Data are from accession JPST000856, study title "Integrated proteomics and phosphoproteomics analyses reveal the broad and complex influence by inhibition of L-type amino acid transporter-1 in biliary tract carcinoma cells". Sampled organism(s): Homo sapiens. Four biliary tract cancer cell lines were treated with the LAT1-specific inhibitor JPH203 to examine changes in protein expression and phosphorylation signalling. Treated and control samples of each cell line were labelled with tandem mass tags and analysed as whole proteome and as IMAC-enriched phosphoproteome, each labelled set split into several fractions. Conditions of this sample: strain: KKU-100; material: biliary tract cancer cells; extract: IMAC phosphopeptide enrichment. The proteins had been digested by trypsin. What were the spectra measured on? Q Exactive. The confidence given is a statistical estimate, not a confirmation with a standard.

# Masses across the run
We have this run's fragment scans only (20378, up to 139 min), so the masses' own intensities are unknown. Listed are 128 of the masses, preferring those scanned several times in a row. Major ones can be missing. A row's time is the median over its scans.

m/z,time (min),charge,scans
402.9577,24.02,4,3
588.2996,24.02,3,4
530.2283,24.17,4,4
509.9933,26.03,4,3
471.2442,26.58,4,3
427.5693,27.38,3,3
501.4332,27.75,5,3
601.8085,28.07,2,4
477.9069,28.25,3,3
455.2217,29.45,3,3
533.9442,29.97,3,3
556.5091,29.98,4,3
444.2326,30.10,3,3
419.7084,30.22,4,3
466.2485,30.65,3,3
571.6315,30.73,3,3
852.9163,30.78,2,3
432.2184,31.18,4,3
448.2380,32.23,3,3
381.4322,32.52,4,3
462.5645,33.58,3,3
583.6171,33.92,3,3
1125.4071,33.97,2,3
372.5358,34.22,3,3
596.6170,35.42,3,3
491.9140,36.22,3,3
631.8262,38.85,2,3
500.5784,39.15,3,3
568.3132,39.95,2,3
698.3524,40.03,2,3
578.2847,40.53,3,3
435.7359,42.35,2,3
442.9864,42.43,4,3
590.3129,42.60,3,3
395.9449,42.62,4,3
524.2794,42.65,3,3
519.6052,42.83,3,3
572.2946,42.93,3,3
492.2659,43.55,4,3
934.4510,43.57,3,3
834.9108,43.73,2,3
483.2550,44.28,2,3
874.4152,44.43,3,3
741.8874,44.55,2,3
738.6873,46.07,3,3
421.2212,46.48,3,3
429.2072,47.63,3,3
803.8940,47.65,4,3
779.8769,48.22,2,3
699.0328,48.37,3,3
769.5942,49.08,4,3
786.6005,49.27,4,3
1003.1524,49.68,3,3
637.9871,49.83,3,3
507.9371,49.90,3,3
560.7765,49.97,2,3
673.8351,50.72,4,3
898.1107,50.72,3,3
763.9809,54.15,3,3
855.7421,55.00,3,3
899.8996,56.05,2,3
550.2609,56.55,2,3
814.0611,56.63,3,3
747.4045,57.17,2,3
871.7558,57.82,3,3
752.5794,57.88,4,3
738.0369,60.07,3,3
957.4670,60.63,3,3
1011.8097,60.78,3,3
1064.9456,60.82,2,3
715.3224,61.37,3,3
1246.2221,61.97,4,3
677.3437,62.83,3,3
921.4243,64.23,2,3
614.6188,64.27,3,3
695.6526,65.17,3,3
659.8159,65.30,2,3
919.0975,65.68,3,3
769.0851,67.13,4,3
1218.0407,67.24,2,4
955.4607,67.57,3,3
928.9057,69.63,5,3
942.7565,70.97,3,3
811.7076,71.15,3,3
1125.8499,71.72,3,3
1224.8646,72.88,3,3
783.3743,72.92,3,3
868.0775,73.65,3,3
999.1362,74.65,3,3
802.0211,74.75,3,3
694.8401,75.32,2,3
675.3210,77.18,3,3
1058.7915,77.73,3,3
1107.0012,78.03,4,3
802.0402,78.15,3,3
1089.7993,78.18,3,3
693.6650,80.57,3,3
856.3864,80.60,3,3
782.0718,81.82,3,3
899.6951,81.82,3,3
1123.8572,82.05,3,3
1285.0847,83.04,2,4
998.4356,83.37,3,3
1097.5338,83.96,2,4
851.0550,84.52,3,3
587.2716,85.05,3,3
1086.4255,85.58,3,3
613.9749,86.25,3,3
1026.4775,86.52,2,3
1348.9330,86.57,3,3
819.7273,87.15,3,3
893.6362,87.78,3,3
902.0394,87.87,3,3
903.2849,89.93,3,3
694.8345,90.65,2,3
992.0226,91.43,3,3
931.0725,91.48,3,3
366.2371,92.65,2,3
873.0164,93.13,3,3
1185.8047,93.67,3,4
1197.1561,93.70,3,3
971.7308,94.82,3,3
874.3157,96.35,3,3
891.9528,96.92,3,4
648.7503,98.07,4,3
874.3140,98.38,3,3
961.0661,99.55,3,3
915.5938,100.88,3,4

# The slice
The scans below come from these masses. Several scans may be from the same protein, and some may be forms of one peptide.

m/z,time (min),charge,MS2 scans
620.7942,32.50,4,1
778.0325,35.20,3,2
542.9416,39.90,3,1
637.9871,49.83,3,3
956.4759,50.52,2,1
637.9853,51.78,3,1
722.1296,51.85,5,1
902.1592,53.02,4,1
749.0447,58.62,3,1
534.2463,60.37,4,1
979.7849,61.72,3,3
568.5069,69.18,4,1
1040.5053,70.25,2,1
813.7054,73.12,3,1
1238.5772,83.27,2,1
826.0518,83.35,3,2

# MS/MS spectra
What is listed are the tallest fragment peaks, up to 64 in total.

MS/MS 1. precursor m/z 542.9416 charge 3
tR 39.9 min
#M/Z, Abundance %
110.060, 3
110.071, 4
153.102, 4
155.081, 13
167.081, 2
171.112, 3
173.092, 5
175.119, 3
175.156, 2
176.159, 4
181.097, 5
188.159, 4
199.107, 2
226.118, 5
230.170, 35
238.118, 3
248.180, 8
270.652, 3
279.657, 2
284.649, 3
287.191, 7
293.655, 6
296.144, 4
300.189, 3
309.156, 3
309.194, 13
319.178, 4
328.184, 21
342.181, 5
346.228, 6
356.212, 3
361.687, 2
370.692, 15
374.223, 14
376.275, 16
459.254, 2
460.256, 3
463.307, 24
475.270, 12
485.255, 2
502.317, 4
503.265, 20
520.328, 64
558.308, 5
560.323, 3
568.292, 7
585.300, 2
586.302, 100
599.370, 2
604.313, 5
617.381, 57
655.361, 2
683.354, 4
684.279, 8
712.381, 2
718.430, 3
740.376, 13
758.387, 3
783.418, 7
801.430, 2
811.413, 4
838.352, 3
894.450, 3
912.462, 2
Identified fragments:
376.275  y1
463.307  y2
520.328  y3
617.381  y4
309.194  y4++
718.430  y5
287.191  b1
374.223  b2
503.265  b3
684.279  b4
838.352  b6
502.317  y3-H2O
599.370  y4-H2O
300.189  y4-H2O++
356.212  b2-H2O
485.255  b3-H2O
586.302  b4-H3PO4
683.354  b5-H3PO4
740.376  b6-H3PO4
811.413  b7-H3PO4
912.462  b8-H3PO4
346.228  a2
475.270  a3
155.081  internal-PG
171.112  internal-TP-CO
173.092  internal-AT
181.097  internal-TP-H2O
199.107  internal-TP
226.118  internal-PGA
230.170  whole tag
Match: [+229.1629]-GSET[+79.9663]PGATPGSK[+229.1629] (confidence 0.99)
From: Splicing factor 3B subunit 1 (SF3B1, O75533)

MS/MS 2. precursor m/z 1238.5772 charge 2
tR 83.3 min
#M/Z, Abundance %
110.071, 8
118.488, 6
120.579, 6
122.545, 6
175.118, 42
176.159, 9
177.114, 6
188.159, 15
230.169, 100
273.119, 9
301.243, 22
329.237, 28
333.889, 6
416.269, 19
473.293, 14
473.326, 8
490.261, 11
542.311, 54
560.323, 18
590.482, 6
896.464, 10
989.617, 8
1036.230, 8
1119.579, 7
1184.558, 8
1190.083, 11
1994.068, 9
Identified fragments:
175.118  y1
490.261  y4
329.237  b1
416.269  b2
473.293  b3
273.119  y2-NH3
542.311  b4-H3PO4
896.464  b7-H3PO4
301.243  a1
230.169  whole tag
Match: [+229.1629]-VSGS[+79.9663]PEQAVEENLSSYSLDR (confidence 0.65); or [+229.1629]-VSGSPEQAVEENLS[+79.9663]SYSLDR (confidence 0.10); or [+229.1629]-VSGSPEQAVEENLSS[+79.9663]YSLDR (confidence 0.10)
From: Transforming acidic coiled-coil-containing protein 3 (TACC3, Q9Y6A5)

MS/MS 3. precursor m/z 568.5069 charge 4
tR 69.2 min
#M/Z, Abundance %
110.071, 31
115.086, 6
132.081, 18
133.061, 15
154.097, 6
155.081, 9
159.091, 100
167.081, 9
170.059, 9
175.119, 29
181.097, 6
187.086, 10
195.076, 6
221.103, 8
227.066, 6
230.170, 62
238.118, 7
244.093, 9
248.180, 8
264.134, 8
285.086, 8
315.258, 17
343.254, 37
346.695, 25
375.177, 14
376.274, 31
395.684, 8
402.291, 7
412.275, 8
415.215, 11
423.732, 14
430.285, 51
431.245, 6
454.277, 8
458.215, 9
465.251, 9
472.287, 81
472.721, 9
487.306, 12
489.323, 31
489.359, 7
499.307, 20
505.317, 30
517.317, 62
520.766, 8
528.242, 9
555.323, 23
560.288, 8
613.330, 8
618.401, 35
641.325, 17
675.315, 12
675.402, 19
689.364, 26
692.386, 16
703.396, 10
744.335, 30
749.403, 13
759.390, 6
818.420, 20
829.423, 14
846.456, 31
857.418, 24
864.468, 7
Identified fragments:
175.119  y1
472.287  y4
395.684  y6++
472.721  y8++
343.254  b1
430.285  b2
517.317  b3
703.396  b4
818.420  b5
454.277  y4-H2O
555.323  y5-H3PO4
692.386  y6-H3PO4
346.695  y6-H3PO4++
749.403  y7-H3PO4
846.456  y8-H3PO4
423.732  y8-H3PO4++
412.275  b2-H2O
499.307  b3-H2O
315.258  a1
402.291  a2
489.323  a3
675.402  a4
155.081  internal-PG
244.093  internal-DQ
110.071  Imm-H
159.091  Imm-W
230.170  whole tag
Match: [+229.1629]-LSSWDQAET[+79.9663]PGHT[+79.9663]PSLR (confidence 0.99)
From: Splicing factor 3B subunit 1 (SF3B1, O75533)

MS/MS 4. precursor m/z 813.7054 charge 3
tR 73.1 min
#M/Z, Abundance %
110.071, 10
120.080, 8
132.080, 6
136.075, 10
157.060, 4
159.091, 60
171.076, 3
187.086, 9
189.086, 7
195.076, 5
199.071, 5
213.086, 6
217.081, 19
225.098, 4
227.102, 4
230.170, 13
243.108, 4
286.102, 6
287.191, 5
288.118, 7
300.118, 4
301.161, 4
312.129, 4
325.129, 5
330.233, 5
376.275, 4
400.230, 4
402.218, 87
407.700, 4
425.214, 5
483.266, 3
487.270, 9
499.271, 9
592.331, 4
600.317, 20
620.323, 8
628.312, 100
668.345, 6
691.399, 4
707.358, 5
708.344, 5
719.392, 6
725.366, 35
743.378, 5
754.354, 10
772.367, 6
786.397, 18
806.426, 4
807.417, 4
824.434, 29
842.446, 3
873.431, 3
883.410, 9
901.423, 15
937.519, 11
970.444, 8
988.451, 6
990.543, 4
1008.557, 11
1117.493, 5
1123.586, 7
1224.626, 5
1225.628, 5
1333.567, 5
Identified fragments:
243.108  y2
287.191  b1
402.218  b2
499.271  b3
628.312  b4
901.423  b6
988.451  b7
1117.493  b8
1333.567  b10
225.098  y2-H2O
312.129  y3-H3PO4
425.214  y4-H3PO4
668.345  y6-H3PO4
725.366  y7-H3PO4
824.434  y8-H3PO4
937.519  y9-H3PO4
1008.557  y10-H3PO4
1123.586  y11-H3PO4
1224.626  y12-H3PO4
883.410  b6-H2O
970.444  b7-H2O
600.317  a4
873.431  a6
189.086  internal-SE-CO
199.071  internal-SE-H2O
213.086  internal-DP
217.081  internal-SE
227.102  internal-PE
288.118  internal-TDA
301.161  internal-GSR
400.230  internal-VGSR
110.071  Imm-H
159.091  Imm-W
230.170  whole tag
1225.628  y12-H3PO4 isotope
Match: [+229.1629]-GDPEWSSETDALVGSRLS[+79.9663]HS (confidence 0.65); or [+229.1629]-GDPEWSSETDALVGS[+79.9663]RLSHS (confidence 0.30)
From: Transmembrane protein 179B (TMEM179B, Q7Z7N9)

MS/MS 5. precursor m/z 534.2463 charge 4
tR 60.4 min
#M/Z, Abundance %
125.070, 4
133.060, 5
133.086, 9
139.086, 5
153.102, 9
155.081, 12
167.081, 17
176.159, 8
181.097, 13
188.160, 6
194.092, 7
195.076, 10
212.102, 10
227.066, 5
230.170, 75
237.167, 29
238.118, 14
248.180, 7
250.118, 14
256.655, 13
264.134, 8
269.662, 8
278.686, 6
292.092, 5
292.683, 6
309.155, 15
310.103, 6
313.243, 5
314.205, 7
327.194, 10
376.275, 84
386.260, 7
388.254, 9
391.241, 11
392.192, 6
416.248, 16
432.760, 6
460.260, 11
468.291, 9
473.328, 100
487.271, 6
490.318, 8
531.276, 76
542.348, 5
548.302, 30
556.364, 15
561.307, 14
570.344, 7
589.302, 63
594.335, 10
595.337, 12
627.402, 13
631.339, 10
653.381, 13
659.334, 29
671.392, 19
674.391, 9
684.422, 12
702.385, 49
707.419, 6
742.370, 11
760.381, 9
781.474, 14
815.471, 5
Identified fragments:
376.275  y1
473.328  y2
237.167  y2++
416.248  b1
531.276  b2
659.334  b3
760.381  b4
556.364  y3-H3PO4
278.686  y3-H3PO4++
627.402  y4-H3PO4
314.205  y4-H3PO4++
684.422  y5-H3PO4
781.474  y6-H3PO4
391.241  y6-H3PO4++
742.370  b4-H2O
388.254  a1
631.339  a3
155.081  internal-PG
230.170  whole tag
Match: [+229.1629]-WDQTADQT[+79.9663]PGAT[+79.9663]PK[+229.1629] (confidence 0.98)
From: Splicing factor 3B subunit 1 (SF3B1, O75533)

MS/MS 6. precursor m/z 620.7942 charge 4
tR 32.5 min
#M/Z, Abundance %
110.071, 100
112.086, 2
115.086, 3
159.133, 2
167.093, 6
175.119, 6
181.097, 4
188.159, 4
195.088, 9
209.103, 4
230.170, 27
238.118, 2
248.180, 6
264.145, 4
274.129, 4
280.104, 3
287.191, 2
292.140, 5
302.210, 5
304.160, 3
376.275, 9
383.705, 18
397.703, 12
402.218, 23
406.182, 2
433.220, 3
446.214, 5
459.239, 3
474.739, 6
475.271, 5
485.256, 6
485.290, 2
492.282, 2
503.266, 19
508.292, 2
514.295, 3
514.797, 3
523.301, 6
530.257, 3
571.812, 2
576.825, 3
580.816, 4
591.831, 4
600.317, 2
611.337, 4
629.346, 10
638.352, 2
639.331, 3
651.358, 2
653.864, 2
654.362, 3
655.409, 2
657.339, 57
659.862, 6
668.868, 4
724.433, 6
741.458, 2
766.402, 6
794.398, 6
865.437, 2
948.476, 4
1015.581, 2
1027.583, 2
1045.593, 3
Identified fragments:
376.275  y1
302.210  y3++
287.191  b1
402.218  b2
503.266  b3
600.317  b4
657.339  b5
794.398  b6
397.703  b6++
865.437  b7
433.220  b7++
1045.593  y9-H3PO4
523.301  y9-H3PO4++
591.831  y10-H3PO4++
668.868  y12-H3PO4++
485.256  b3-H2O
639.331  b5-H2O
948.476  b8-H3PO4
474.739  b8-H3PO4++
475.271  a3
629.346  a5
766.402  a6
167.093  internal-GH-CO
195.088  internal-GH
209.103  internal-HA
292.140  internal-PGH
406.182  internal-PGHGG
110.071  Imm-H
112.086  Imm-R-NH3
230.170  whole tag
Match: [+229.1629]-GDTPGHAT[+79.9663]PGHGGATSS[+79.9663]ARK[+229.1629] (confidence 0.45); or [+229.1629]-GDTPGHAT[+79.9663]PGHGGATS[+79.9663]SARK[+229.1629] (confidence 0.25); or [+229.1629]-GDTPGHAT[+79.9663]PGHGGAT[+79.9663]SSARK[+229.1629] (confidence 0.25)
From: Splicing factor 3B subunit 1 (SF3B1, O75533)

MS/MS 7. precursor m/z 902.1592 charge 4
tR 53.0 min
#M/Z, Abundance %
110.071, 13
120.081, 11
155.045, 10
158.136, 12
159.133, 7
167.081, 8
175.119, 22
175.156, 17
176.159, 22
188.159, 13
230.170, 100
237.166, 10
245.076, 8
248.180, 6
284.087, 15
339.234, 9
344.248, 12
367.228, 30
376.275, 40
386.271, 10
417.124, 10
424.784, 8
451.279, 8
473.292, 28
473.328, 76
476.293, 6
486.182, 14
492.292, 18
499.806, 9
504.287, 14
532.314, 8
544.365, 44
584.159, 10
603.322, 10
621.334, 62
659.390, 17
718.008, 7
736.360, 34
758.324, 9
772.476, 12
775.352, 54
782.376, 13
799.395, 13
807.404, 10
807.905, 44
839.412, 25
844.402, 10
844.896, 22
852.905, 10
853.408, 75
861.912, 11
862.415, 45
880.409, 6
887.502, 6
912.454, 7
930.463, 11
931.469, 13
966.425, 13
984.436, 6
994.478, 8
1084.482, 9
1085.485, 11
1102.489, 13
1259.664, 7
Identified fragments:
376.275  y1
473.328  y2
237.166  y2++
544.365  y3
659.390  y4
772.476  y5
887.502  y6
1259.664  y10
367.228  b1
504.287  b2
782.376  b4
984.436  b6
621.334  y10-H2O++
966.425  b6-H2O
339.234  a1
476.293  a2
110.071  Imm-H
230.170  whole tag
Match: [+229.1629]-HHYDSDEK[+229.1629]S[+79.9663]ET[+79.9663]RENGVTDDLDAPK[+229.1629] (confidence 0.40); or [+229.1629]-HHYDS[+79.9663]DEK[+229.1629]S[+79.9663]ETRENGVTDDLDAPK[+229.1629] (confidence 0.15); or [+229.1629]-HHYDSDEK[+229.1629]S[+79.9663]ETRENGVT[+79.9663]DDLDAPK[+229.1629] (confidence 0.10); or [+229.1629]-HHYDS[+79.9663]DEK[+229.1629]SET[+79.9663]RENGVTDDLDAPK[+229.1629] (confidence 0.10)
From: ATP-dependent RNA helicase DDX50 (DDX50, Q9BQ39), if the peptide is right

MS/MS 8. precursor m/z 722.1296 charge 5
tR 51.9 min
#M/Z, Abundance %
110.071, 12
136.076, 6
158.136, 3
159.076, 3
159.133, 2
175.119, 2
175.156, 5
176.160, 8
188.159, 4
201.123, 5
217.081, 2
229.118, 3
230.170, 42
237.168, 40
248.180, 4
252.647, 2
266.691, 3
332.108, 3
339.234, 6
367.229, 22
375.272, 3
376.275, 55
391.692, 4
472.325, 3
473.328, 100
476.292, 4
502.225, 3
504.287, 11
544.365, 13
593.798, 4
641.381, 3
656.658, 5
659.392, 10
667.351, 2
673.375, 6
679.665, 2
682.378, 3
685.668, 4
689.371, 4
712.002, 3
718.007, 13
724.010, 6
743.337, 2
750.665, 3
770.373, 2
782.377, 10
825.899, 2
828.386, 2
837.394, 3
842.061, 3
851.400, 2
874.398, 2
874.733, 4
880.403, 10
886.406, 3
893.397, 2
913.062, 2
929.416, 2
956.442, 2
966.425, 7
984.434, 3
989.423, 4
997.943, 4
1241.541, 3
Identified fragments:
376.275  y1
473.328  y2
237.168  y2++
544.365  y3
659.392  y4
367.229  b1
504.287  b2
252.647  b2++
667.351  b3
782.377  b4
391.692  b4++
984.434  b6
641.381  y4-H2O
851.400  b5-H2O
966.425  b6-H2O
339.234  a1
476.292  a2
956.442  a6
201.123  internal-VT
217.081  internal-TD
229.118  internal-DL
332.108  internal-SDE
689.371  internal-SDEK[+229.1629]
110.071  Imm-H
136.076  Imm-Y
230.170  whole tag
Match: [+229.1629]-HHYDSDEK[+229.1629]S[+79.9663]ET[+79.9663]REN[+0.9840]GVTDDLDAPK[+229.1629] (confidence 0.45); or [+229.1629]-HHYDSDEK[+229.1629]S[+79.9663]ETRENGVT[+79.9663]DDLDAPK[+229.1629] picked at isotope +1 (confidence 0.15); or [+229.1629]-HHYDSDEK[+229.1629]S[+79.9663]ET[+79.9663]RENGVTDDLDAPK[+229.1629] picked at isotope +1 (confidence 0.15)
From: ATP-dependent RNA helicase DDX50 (DDX50, Q9BQ39), if the peptide is right

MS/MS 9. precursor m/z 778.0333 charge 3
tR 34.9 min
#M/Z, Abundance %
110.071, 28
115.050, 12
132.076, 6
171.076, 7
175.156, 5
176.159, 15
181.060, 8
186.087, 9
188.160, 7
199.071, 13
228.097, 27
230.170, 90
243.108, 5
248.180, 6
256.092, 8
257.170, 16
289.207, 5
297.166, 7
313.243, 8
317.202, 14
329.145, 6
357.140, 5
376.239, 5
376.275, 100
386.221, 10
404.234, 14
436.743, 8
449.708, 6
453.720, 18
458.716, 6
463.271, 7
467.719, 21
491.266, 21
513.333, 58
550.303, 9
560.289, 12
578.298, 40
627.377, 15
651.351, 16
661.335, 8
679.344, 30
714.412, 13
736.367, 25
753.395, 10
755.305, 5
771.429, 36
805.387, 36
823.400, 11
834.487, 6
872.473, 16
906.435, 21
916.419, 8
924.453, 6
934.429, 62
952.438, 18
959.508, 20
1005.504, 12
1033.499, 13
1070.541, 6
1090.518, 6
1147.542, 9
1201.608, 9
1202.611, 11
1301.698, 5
Identified fragments:
376.275  y1
513.333  y2
257.170  y2++
627.377  y3
714.412  y4
771.429  y5
386.221  y5++
872.473  y6
436.743  y6++
959.508  y7
1201.608  y10
317.202  b1
404.234  b2
491.266  b3
578.298  b4
679.344  b5
736.367  b6
1070.541  y8-NH3
560.289  b4-H2O
661.335  b5-H2O
805.387  b7-H3PO4
934.429  b8-H3PO4
1033.499  b9-H3PO4
1090.518  b10-H3PO4
1147.542  b11-H3PO4
289.207  a1
376.239  a2
463.271  a3
550.303  a4
651.351  a5
115.050  internal-GG
186.087  internal-GQ
243.108  internal-GGQ
110.071  Imm-H
230.170  whole tag
1202.611  y10 isotope
Match: [+229.1629]-SSSSTGS[+79.9663]EVGGQSTGSNHK[+229.1629] (confidence 0.99)
From: Trinucleotide repeat-containing gene 6B protein (TNRC6B, Q9UPQ9)

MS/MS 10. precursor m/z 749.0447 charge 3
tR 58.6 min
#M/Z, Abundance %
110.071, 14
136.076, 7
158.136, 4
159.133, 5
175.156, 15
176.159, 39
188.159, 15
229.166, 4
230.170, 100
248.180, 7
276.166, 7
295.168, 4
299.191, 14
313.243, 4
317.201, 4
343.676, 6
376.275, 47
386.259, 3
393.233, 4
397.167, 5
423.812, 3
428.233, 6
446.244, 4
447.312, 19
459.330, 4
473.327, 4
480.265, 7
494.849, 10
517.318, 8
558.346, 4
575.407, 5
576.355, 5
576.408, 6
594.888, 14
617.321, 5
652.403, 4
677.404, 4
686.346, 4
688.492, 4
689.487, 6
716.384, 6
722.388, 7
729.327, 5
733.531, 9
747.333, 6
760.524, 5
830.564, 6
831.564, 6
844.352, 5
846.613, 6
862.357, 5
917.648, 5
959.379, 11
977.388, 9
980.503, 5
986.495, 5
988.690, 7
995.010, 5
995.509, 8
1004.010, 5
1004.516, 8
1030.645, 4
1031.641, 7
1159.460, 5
Identified fragments:
376.275  y1
733.531  y2
846.613  y3
423.812  y3++
917.648  y4
459.330  y4++
988.690  y5
494.849  y5++
594.888  y7++
652.403  y8++
397.167  b1
428.233  b2-H3PO4
729.327  b5-H3PO4
844.352  b6-H3PO4
959.379  b7-H3PO4
1159.460  b9-H3PO4
716.384  parent-H3PO4+++
230.170  whole tag
Match: [+229.1629]-S[+79.9663]EGEDDDAEAALK[+229.1629]K[+229.1629] (confidence 0.99)
From: THUMP domain-containing protein 1 (THUMPD1, Q9NXG2)

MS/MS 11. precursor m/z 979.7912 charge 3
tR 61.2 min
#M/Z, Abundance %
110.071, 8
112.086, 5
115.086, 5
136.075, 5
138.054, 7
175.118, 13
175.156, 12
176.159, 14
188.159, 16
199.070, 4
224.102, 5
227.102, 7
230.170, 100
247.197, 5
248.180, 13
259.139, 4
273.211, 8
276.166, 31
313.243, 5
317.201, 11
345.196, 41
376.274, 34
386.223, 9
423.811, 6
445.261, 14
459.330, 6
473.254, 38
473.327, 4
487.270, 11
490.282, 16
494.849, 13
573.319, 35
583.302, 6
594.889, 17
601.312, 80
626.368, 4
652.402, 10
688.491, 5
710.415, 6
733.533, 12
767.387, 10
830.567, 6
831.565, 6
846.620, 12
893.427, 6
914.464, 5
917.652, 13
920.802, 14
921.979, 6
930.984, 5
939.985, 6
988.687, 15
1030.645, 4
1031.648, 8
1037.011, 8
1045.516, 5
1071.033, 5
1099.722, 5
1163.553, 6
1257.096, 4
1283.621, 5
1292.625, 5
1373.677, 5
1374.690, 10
Against scan 10, the neutral mass is about 692.24 Da heavier. Recurring here: scan 10's y3, y3++, y4, y4++, y5, y5++, y7++ and y8++.
Identified fragments:
376.274  y1
733.533  y2
846.620  y3
423.811  y3++
917.652  y4
459.330  y4++
988.687  y5
494.849  y5++
594.889  y7++
652.402  y8++
345.196  b1
473.254  b2
601.312  b3
1099.722  y6-H2O
583.302  b3-H2O
767.387  b5-H3PO4
317.201  a1
445.261  a2
573.319  a3
230.170  whole tag
Match: [+229.1629]-DQQPS[+79.9663]GS[+79.9663]EGEDDDAEAALK[+229.1629]K[+229.1629] (confidence 0.90)
From: THUMP domain-containing protein 1 (THUMPD1, Q9NXG2)

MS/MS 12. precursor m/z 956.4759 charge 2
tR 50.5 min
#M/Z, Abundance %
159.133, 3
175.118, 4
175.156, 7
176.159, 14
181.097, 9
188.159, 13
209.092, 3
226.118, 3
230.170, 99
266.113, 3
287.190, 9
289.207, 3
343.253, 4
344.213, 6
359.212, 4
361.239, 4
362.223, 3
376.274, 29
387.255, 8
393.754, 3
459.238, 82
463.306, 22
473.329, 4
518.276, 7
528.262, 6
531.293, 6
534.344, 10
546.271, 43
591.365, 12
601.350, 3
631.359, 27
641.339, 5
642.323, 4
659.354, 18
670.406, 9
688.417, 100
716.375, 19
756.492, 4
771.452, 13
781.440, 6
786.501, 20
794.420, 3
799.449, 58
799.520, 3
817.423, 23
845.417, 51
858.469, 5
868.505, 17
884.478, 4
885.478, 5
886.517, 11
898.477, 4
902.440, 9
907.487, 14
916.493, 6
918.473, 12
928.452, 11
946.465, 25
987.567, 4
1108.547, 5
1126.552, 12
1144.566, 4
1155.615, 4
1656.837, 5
Identified fragments:
376.274  y1
463.306  y2
534.344  y3
591.365  y4
688.417  y5
287.190  b1
344.213  b2
459.238  b3
546.271  b4
659.354  b5
716.375  b6
845.417  b7
946.465  b8
670.406  y5-H2O
771.452  y6-H3PO4
868.505  y7-H3PO4
1155.615  y10-H3PO4
528.262  b4-H2O
641.339  b5-H2O
928.452  b8-H2O
1126.552  b10-H3PO4
518.276  a4
631.359  a5
817.423  a7
918.473  a8
907.487  parent-H3PO4++
226.118  internal-PGA
230.170  whole tag
Match: [+229.1629]-GGDSIGETPT[+79.9663]PGASK[+229.1629] (confidence 0.98)
From: Splicing factor 3B subunit 1 (SF3B1, O75533)

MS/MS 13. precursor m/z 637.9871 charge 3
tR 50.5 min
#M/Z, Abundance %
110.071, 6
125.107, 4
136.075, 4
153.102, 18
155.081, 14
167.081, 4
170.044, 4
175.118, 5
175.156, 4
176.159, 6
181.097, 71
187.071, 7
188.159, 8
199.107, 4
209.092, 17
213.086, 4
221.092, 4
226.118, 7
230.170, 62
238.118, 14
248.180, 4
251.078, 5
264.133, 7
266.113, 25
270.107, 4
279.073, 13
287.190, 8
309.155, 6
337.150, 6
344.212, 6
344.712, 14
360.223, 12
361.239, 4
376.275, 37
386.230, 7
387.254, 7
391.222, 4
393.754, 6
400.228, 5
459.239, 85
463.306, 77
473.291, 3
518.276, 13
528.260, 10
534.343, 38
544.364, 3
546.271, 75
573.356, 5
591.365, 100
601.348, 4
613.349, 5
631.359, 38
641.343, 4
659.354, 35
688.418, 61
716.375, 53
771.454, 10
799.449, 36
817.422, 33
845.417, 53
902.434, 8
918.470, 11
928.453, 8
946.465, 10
The same neutral mass as scan 12, in a different charge state and at about the same time. Recurring here: scan 12's b6, b7, b8, y1, y2, y3, y4 and y5.
Identified fragments:
376.275  y1
463.306  y2
534.343  y3
591.365  y4
688.418  y5
344.712  y5++
287.190  b1
344.212  b2
459.239  b3
546.271  b4
659.354  b5
716.375  b6
845.417  b7
946.465  b8
573.356  y4-H2O
771.454  y6-H3PO4
386.230  y6-H3PO4++
528.260  b4-H2O
641.343  b5-H2O
928.453  b8-H2O
518.276  a4
631.359  a5
817.422  a7
918.470  a8
155.081  internal-PG
181.097  internal-TP-H2O
187.071  internal-GE
199.107  internal-TP
226.118  internal-PGA
251.078  internal-PT[+79.9663]-CO
279.073  internal-PT[+79.9663]
230.170  whole tag
Match: [+229.1629]-GGDSIGETPT[+79.9663]PGASK[+229.1629] (confidence 0.98)
From: Splicing factor 3B subunit 1 (SF3B1, O75533)

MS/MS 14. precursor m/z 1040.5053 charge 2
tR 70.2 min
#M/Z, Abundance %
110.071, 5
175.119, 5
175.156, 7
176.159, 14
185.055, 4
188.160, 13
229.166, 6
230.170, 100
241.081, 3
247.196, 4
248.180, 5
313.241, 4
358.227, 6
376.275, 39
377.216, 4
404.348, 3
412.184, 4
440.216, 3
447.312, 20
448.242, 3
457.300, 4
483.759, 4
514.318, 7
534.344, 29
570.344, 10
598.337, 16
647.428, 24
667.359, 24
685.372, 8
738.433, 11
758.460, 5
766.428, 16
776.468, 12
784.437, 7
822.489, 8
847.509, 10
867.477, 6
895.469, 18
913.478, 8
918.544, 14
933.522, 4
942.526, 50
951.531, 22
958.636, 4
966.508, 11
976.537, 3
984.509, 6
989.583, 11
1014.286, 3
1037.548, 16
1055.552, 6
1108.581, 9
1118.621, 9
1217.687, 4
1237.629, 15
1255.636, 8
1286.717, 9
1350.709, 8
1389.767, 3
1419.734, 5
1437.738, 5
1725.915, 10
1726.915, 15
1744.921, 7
Identified fragments:
376.275  y1
447.312  y2
534.344  y3
647.428  y4
776.468  y5
847.509  y6
918.544  y7
989.583  y8
1118.621  y9
1217.687  y10
758.460  y5-H2O
1286.717  y11-H3PO4
822.489  y12-H3PO4++
241.081  b2-H3PO4
598.337  b3-H3PO4
230.170  whole tag
Match: [+42.0106]-S[+79.9663]EK[+229.1629]S[+79.9663]VEAAAELSAK[+229.1629] (confidence 0.99)
From: Parathymosin (PTMS, P20962)

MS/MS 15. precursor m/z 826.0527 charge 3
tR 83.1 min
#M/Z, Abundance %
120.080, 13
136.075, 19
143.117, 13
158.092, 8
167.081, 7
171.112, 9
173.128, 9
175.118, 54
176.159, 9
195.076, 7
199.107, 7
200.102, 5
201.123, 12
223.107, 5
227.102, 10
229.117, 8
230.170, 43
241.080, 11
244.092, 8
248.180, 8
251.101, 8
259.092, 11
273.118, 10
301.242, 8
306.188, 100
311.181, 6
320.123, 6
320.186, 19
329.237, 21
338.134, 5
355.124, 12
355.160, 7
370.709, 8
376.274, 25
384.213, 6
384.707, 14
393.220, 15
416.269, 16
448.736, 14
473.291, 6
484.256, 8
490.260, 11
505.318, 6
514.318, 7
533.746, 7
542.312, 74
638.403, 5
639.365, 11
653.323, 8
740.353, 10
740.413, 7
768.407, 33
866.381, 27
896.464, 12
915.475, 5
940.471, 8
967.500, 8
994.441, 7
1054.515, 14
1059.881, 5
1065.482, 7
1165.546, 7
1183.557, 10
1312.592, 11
Identified fragments:
175.118  y1
490.260  y4
653.323  y5
740.353  y6
940.471  y8
1054.515  y9
1183.557  y10
1312.592  y11
329.237  b1
416.269  b2
473.291  b3
866.381  b6
994.441  b7
1065.482  b8
158.092  y1-NH3
273.118  y2-NH3
1165.546  y10-H2O
542.312  b4-H3PO4
639.365  b5-H3PO4
768.407  b6-H3PO4
896.464  b7-H3PO4
967.500  b8-H3PO4
301.242  a1
143.117  internal-AV-CO
171.112  internal-AV
173.128  internal-LS-CO
199.107  internal-PE-CO
200.102  internal-QA
201.123  internal-LS
223.107  internal-SY-CO
227.102  internal-PE
229.117  internal-VE
241.080  internal-EE-H2O
244.092  internal-EN
251.101  internal-SY
259.092  internal-EE
320.123  internal-SSY-H2O
338.134  internal-SSY
355.160  internal-PEQ
136.075  Imm-Y
230.170  whole tag
Match: [+229.1629]-VSGS[+79.9663]PEQAVEENLSSYSLDR (confidence 0.99)
From: Transforming acidic coiled-coil-containing protein 3 (TACC3, Q9Y6A5)

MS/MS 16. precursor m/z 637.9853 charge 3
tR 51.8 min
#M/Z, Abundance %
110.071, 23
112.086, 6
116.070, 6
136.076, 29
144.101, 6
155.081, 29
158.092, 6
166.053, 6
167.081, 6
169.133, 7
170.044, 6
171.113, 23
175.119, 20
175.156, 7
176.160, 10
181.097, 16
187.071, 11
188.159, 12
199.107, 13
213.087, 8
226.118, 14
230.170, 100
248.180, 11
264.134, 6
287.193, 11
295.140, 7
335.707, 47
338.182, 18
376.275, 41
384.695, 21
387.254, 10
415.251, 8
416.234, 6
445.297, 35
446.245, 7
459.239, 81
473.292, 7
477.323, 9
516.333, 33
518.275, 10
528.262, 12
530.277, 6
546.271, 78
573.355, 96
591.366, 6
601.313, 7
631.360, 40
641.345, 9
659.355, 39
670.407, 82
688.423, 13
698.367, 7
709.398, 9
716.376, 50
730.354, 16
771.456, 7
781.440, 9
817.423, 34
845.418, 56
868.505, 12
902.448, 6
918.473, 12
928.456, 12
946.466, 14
The same neutral mass as scan 12, in a different charge state. A modification may sit on another residue here, which would move the fragments between the two sites. Recurring here: that scan's b1, b3, b4, b5, b6, b7, b8 and y1.
Identified fragments:
376.275  y1
384.695  y5++
287.193  b1
459.239  b3
546.271  b4
659.355  b5
716.376  b6
845.418  b7
946.466  b8
445.297  y2-H3PO4
516.333  y3-H3PO4
573.355  y4-H3PO4
670.407  y5-H3PO4
335.707  y5-H3PO4++
771.456  y6-H3PO4
868.505  y7-H3PO4
528.262  b4-H2O
641.345  b5-H2O
698.367  b6-H2O
928.456  b8-H2O
518.275  a4
631.360  a5
817.423  a7
918.473  a8
155.081  internal-PG
171.113  internal-IG
181.097  internal-TP-H2O
187.071  internal-GE
199.107  internal-TP
226.118  internal-PGA
230.170  whole tag
Match: [+229.1629]-GGDSIGETPTPGAS[+79.9663]K[+229.1629] (confidence 0.99)
From: Splicing factor 3B subunit 1 (SF3B1, O75533)

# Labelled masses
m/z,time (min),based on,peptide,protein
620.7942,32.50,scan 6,[+229.1629]-GDTPGHAT[+79.9663]PGHGGATSS[+79.9663]ARK[+229.1629] (site uncertain),SF3B1
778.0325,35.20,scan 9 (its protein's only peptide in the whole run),[+229.1629]-SSSSTGS[+79.9663]EVGGQSTGSNHK[+229.1629],TNRC6B (rests on one peptide)
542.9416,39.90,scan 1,[+229.1629]-GSET[+79.9663]PGATPGSK[+229.1629],SF3B1
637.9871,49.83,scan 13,[+229.1629]-GGDSIGETPT[+79.9663]PGASK[+229.1629],SF3B1
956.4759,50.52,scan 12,[+229.1629]-GGDSIGETPT[+79.9663]PGASK[+229.1629],SF3B1
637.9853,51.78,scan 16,[+229.1629]-GGDSIGETPTPGAS[+79.9663]K[+229.1629],SF3B1
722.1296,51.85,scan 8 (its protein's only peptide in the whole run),[+229.1629]-HHYDSDEK[+229.1629]S[+79.9663]ET[+79.9663]REN[+0.9840]GVTDDLDAPK[+229.1629] (only a guess),"DDX50, if the peptide is right (rests on one peptide)"
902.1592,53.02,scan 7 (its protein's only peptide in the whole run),[+229.1629]-HHYDSDEK[+229.1629]S[+79.9663]ET[+79.9663]RENGVTDDLDAPK[+229.1629] (only a guess),"DDX50, if the peptide is right (rests on one peptide)"
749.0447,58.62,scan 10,[+229.1629]-S[+79.9663]EGEDDDAEAALK[+229.1629]K[+229.1629],THUMPD1
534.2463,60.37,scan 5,[+229.1629]-WDQTADQT[+79.9663]PGAT[+79.9663]PK[+229.1629],SF3B1
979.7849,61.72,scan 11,[+229.1629]-DQQPS[+79.9663]GS[+79.9663]EGEDDDAEAALK[+229.1629]K[+229.1629],THUMPD1
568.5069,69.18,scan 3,[+229.1629]-LSSWDQAET[+79.9663]PGHT[+79.9663]PSLR,SF3B1
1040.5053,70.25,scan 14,[+42.0106]-S[+79.9663]EK[+229.1629]S[+79.9663]VEAAAELSAK[+229.1629],PTMS
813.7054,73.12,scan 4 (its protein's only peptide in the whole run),[+229.1629]-GDPEWSSETDALVGSRLS[+79.9663]HS (site uncertain),TMEM179B (rests on one peptide)
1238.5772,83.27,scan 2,[+229.1629]-VSGS[+79.9663]PEQAVEENLSSYSLDR (site uncertain),TACC3
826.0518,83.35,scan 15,[+229.1629]-VSGS[+79.9663]PEQAVEENLSSYSLDR,TACC3

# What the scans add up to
- Scans 1, 3, 5, 6, 12, 13 and 16: 5 peptides of Splicing factor 3B subunit 1 (SF3B1, O75533). These scans cover residues 200-213, 215-231, 241-252, 271-290 and 319-333 of its 1304 residues.
- Scans 10 and 11: 2 peptides of THUMP domain-containing protein 1 (THUMPD1, Q9NXG2). These scans cover residues 82-101 of its 353 residues.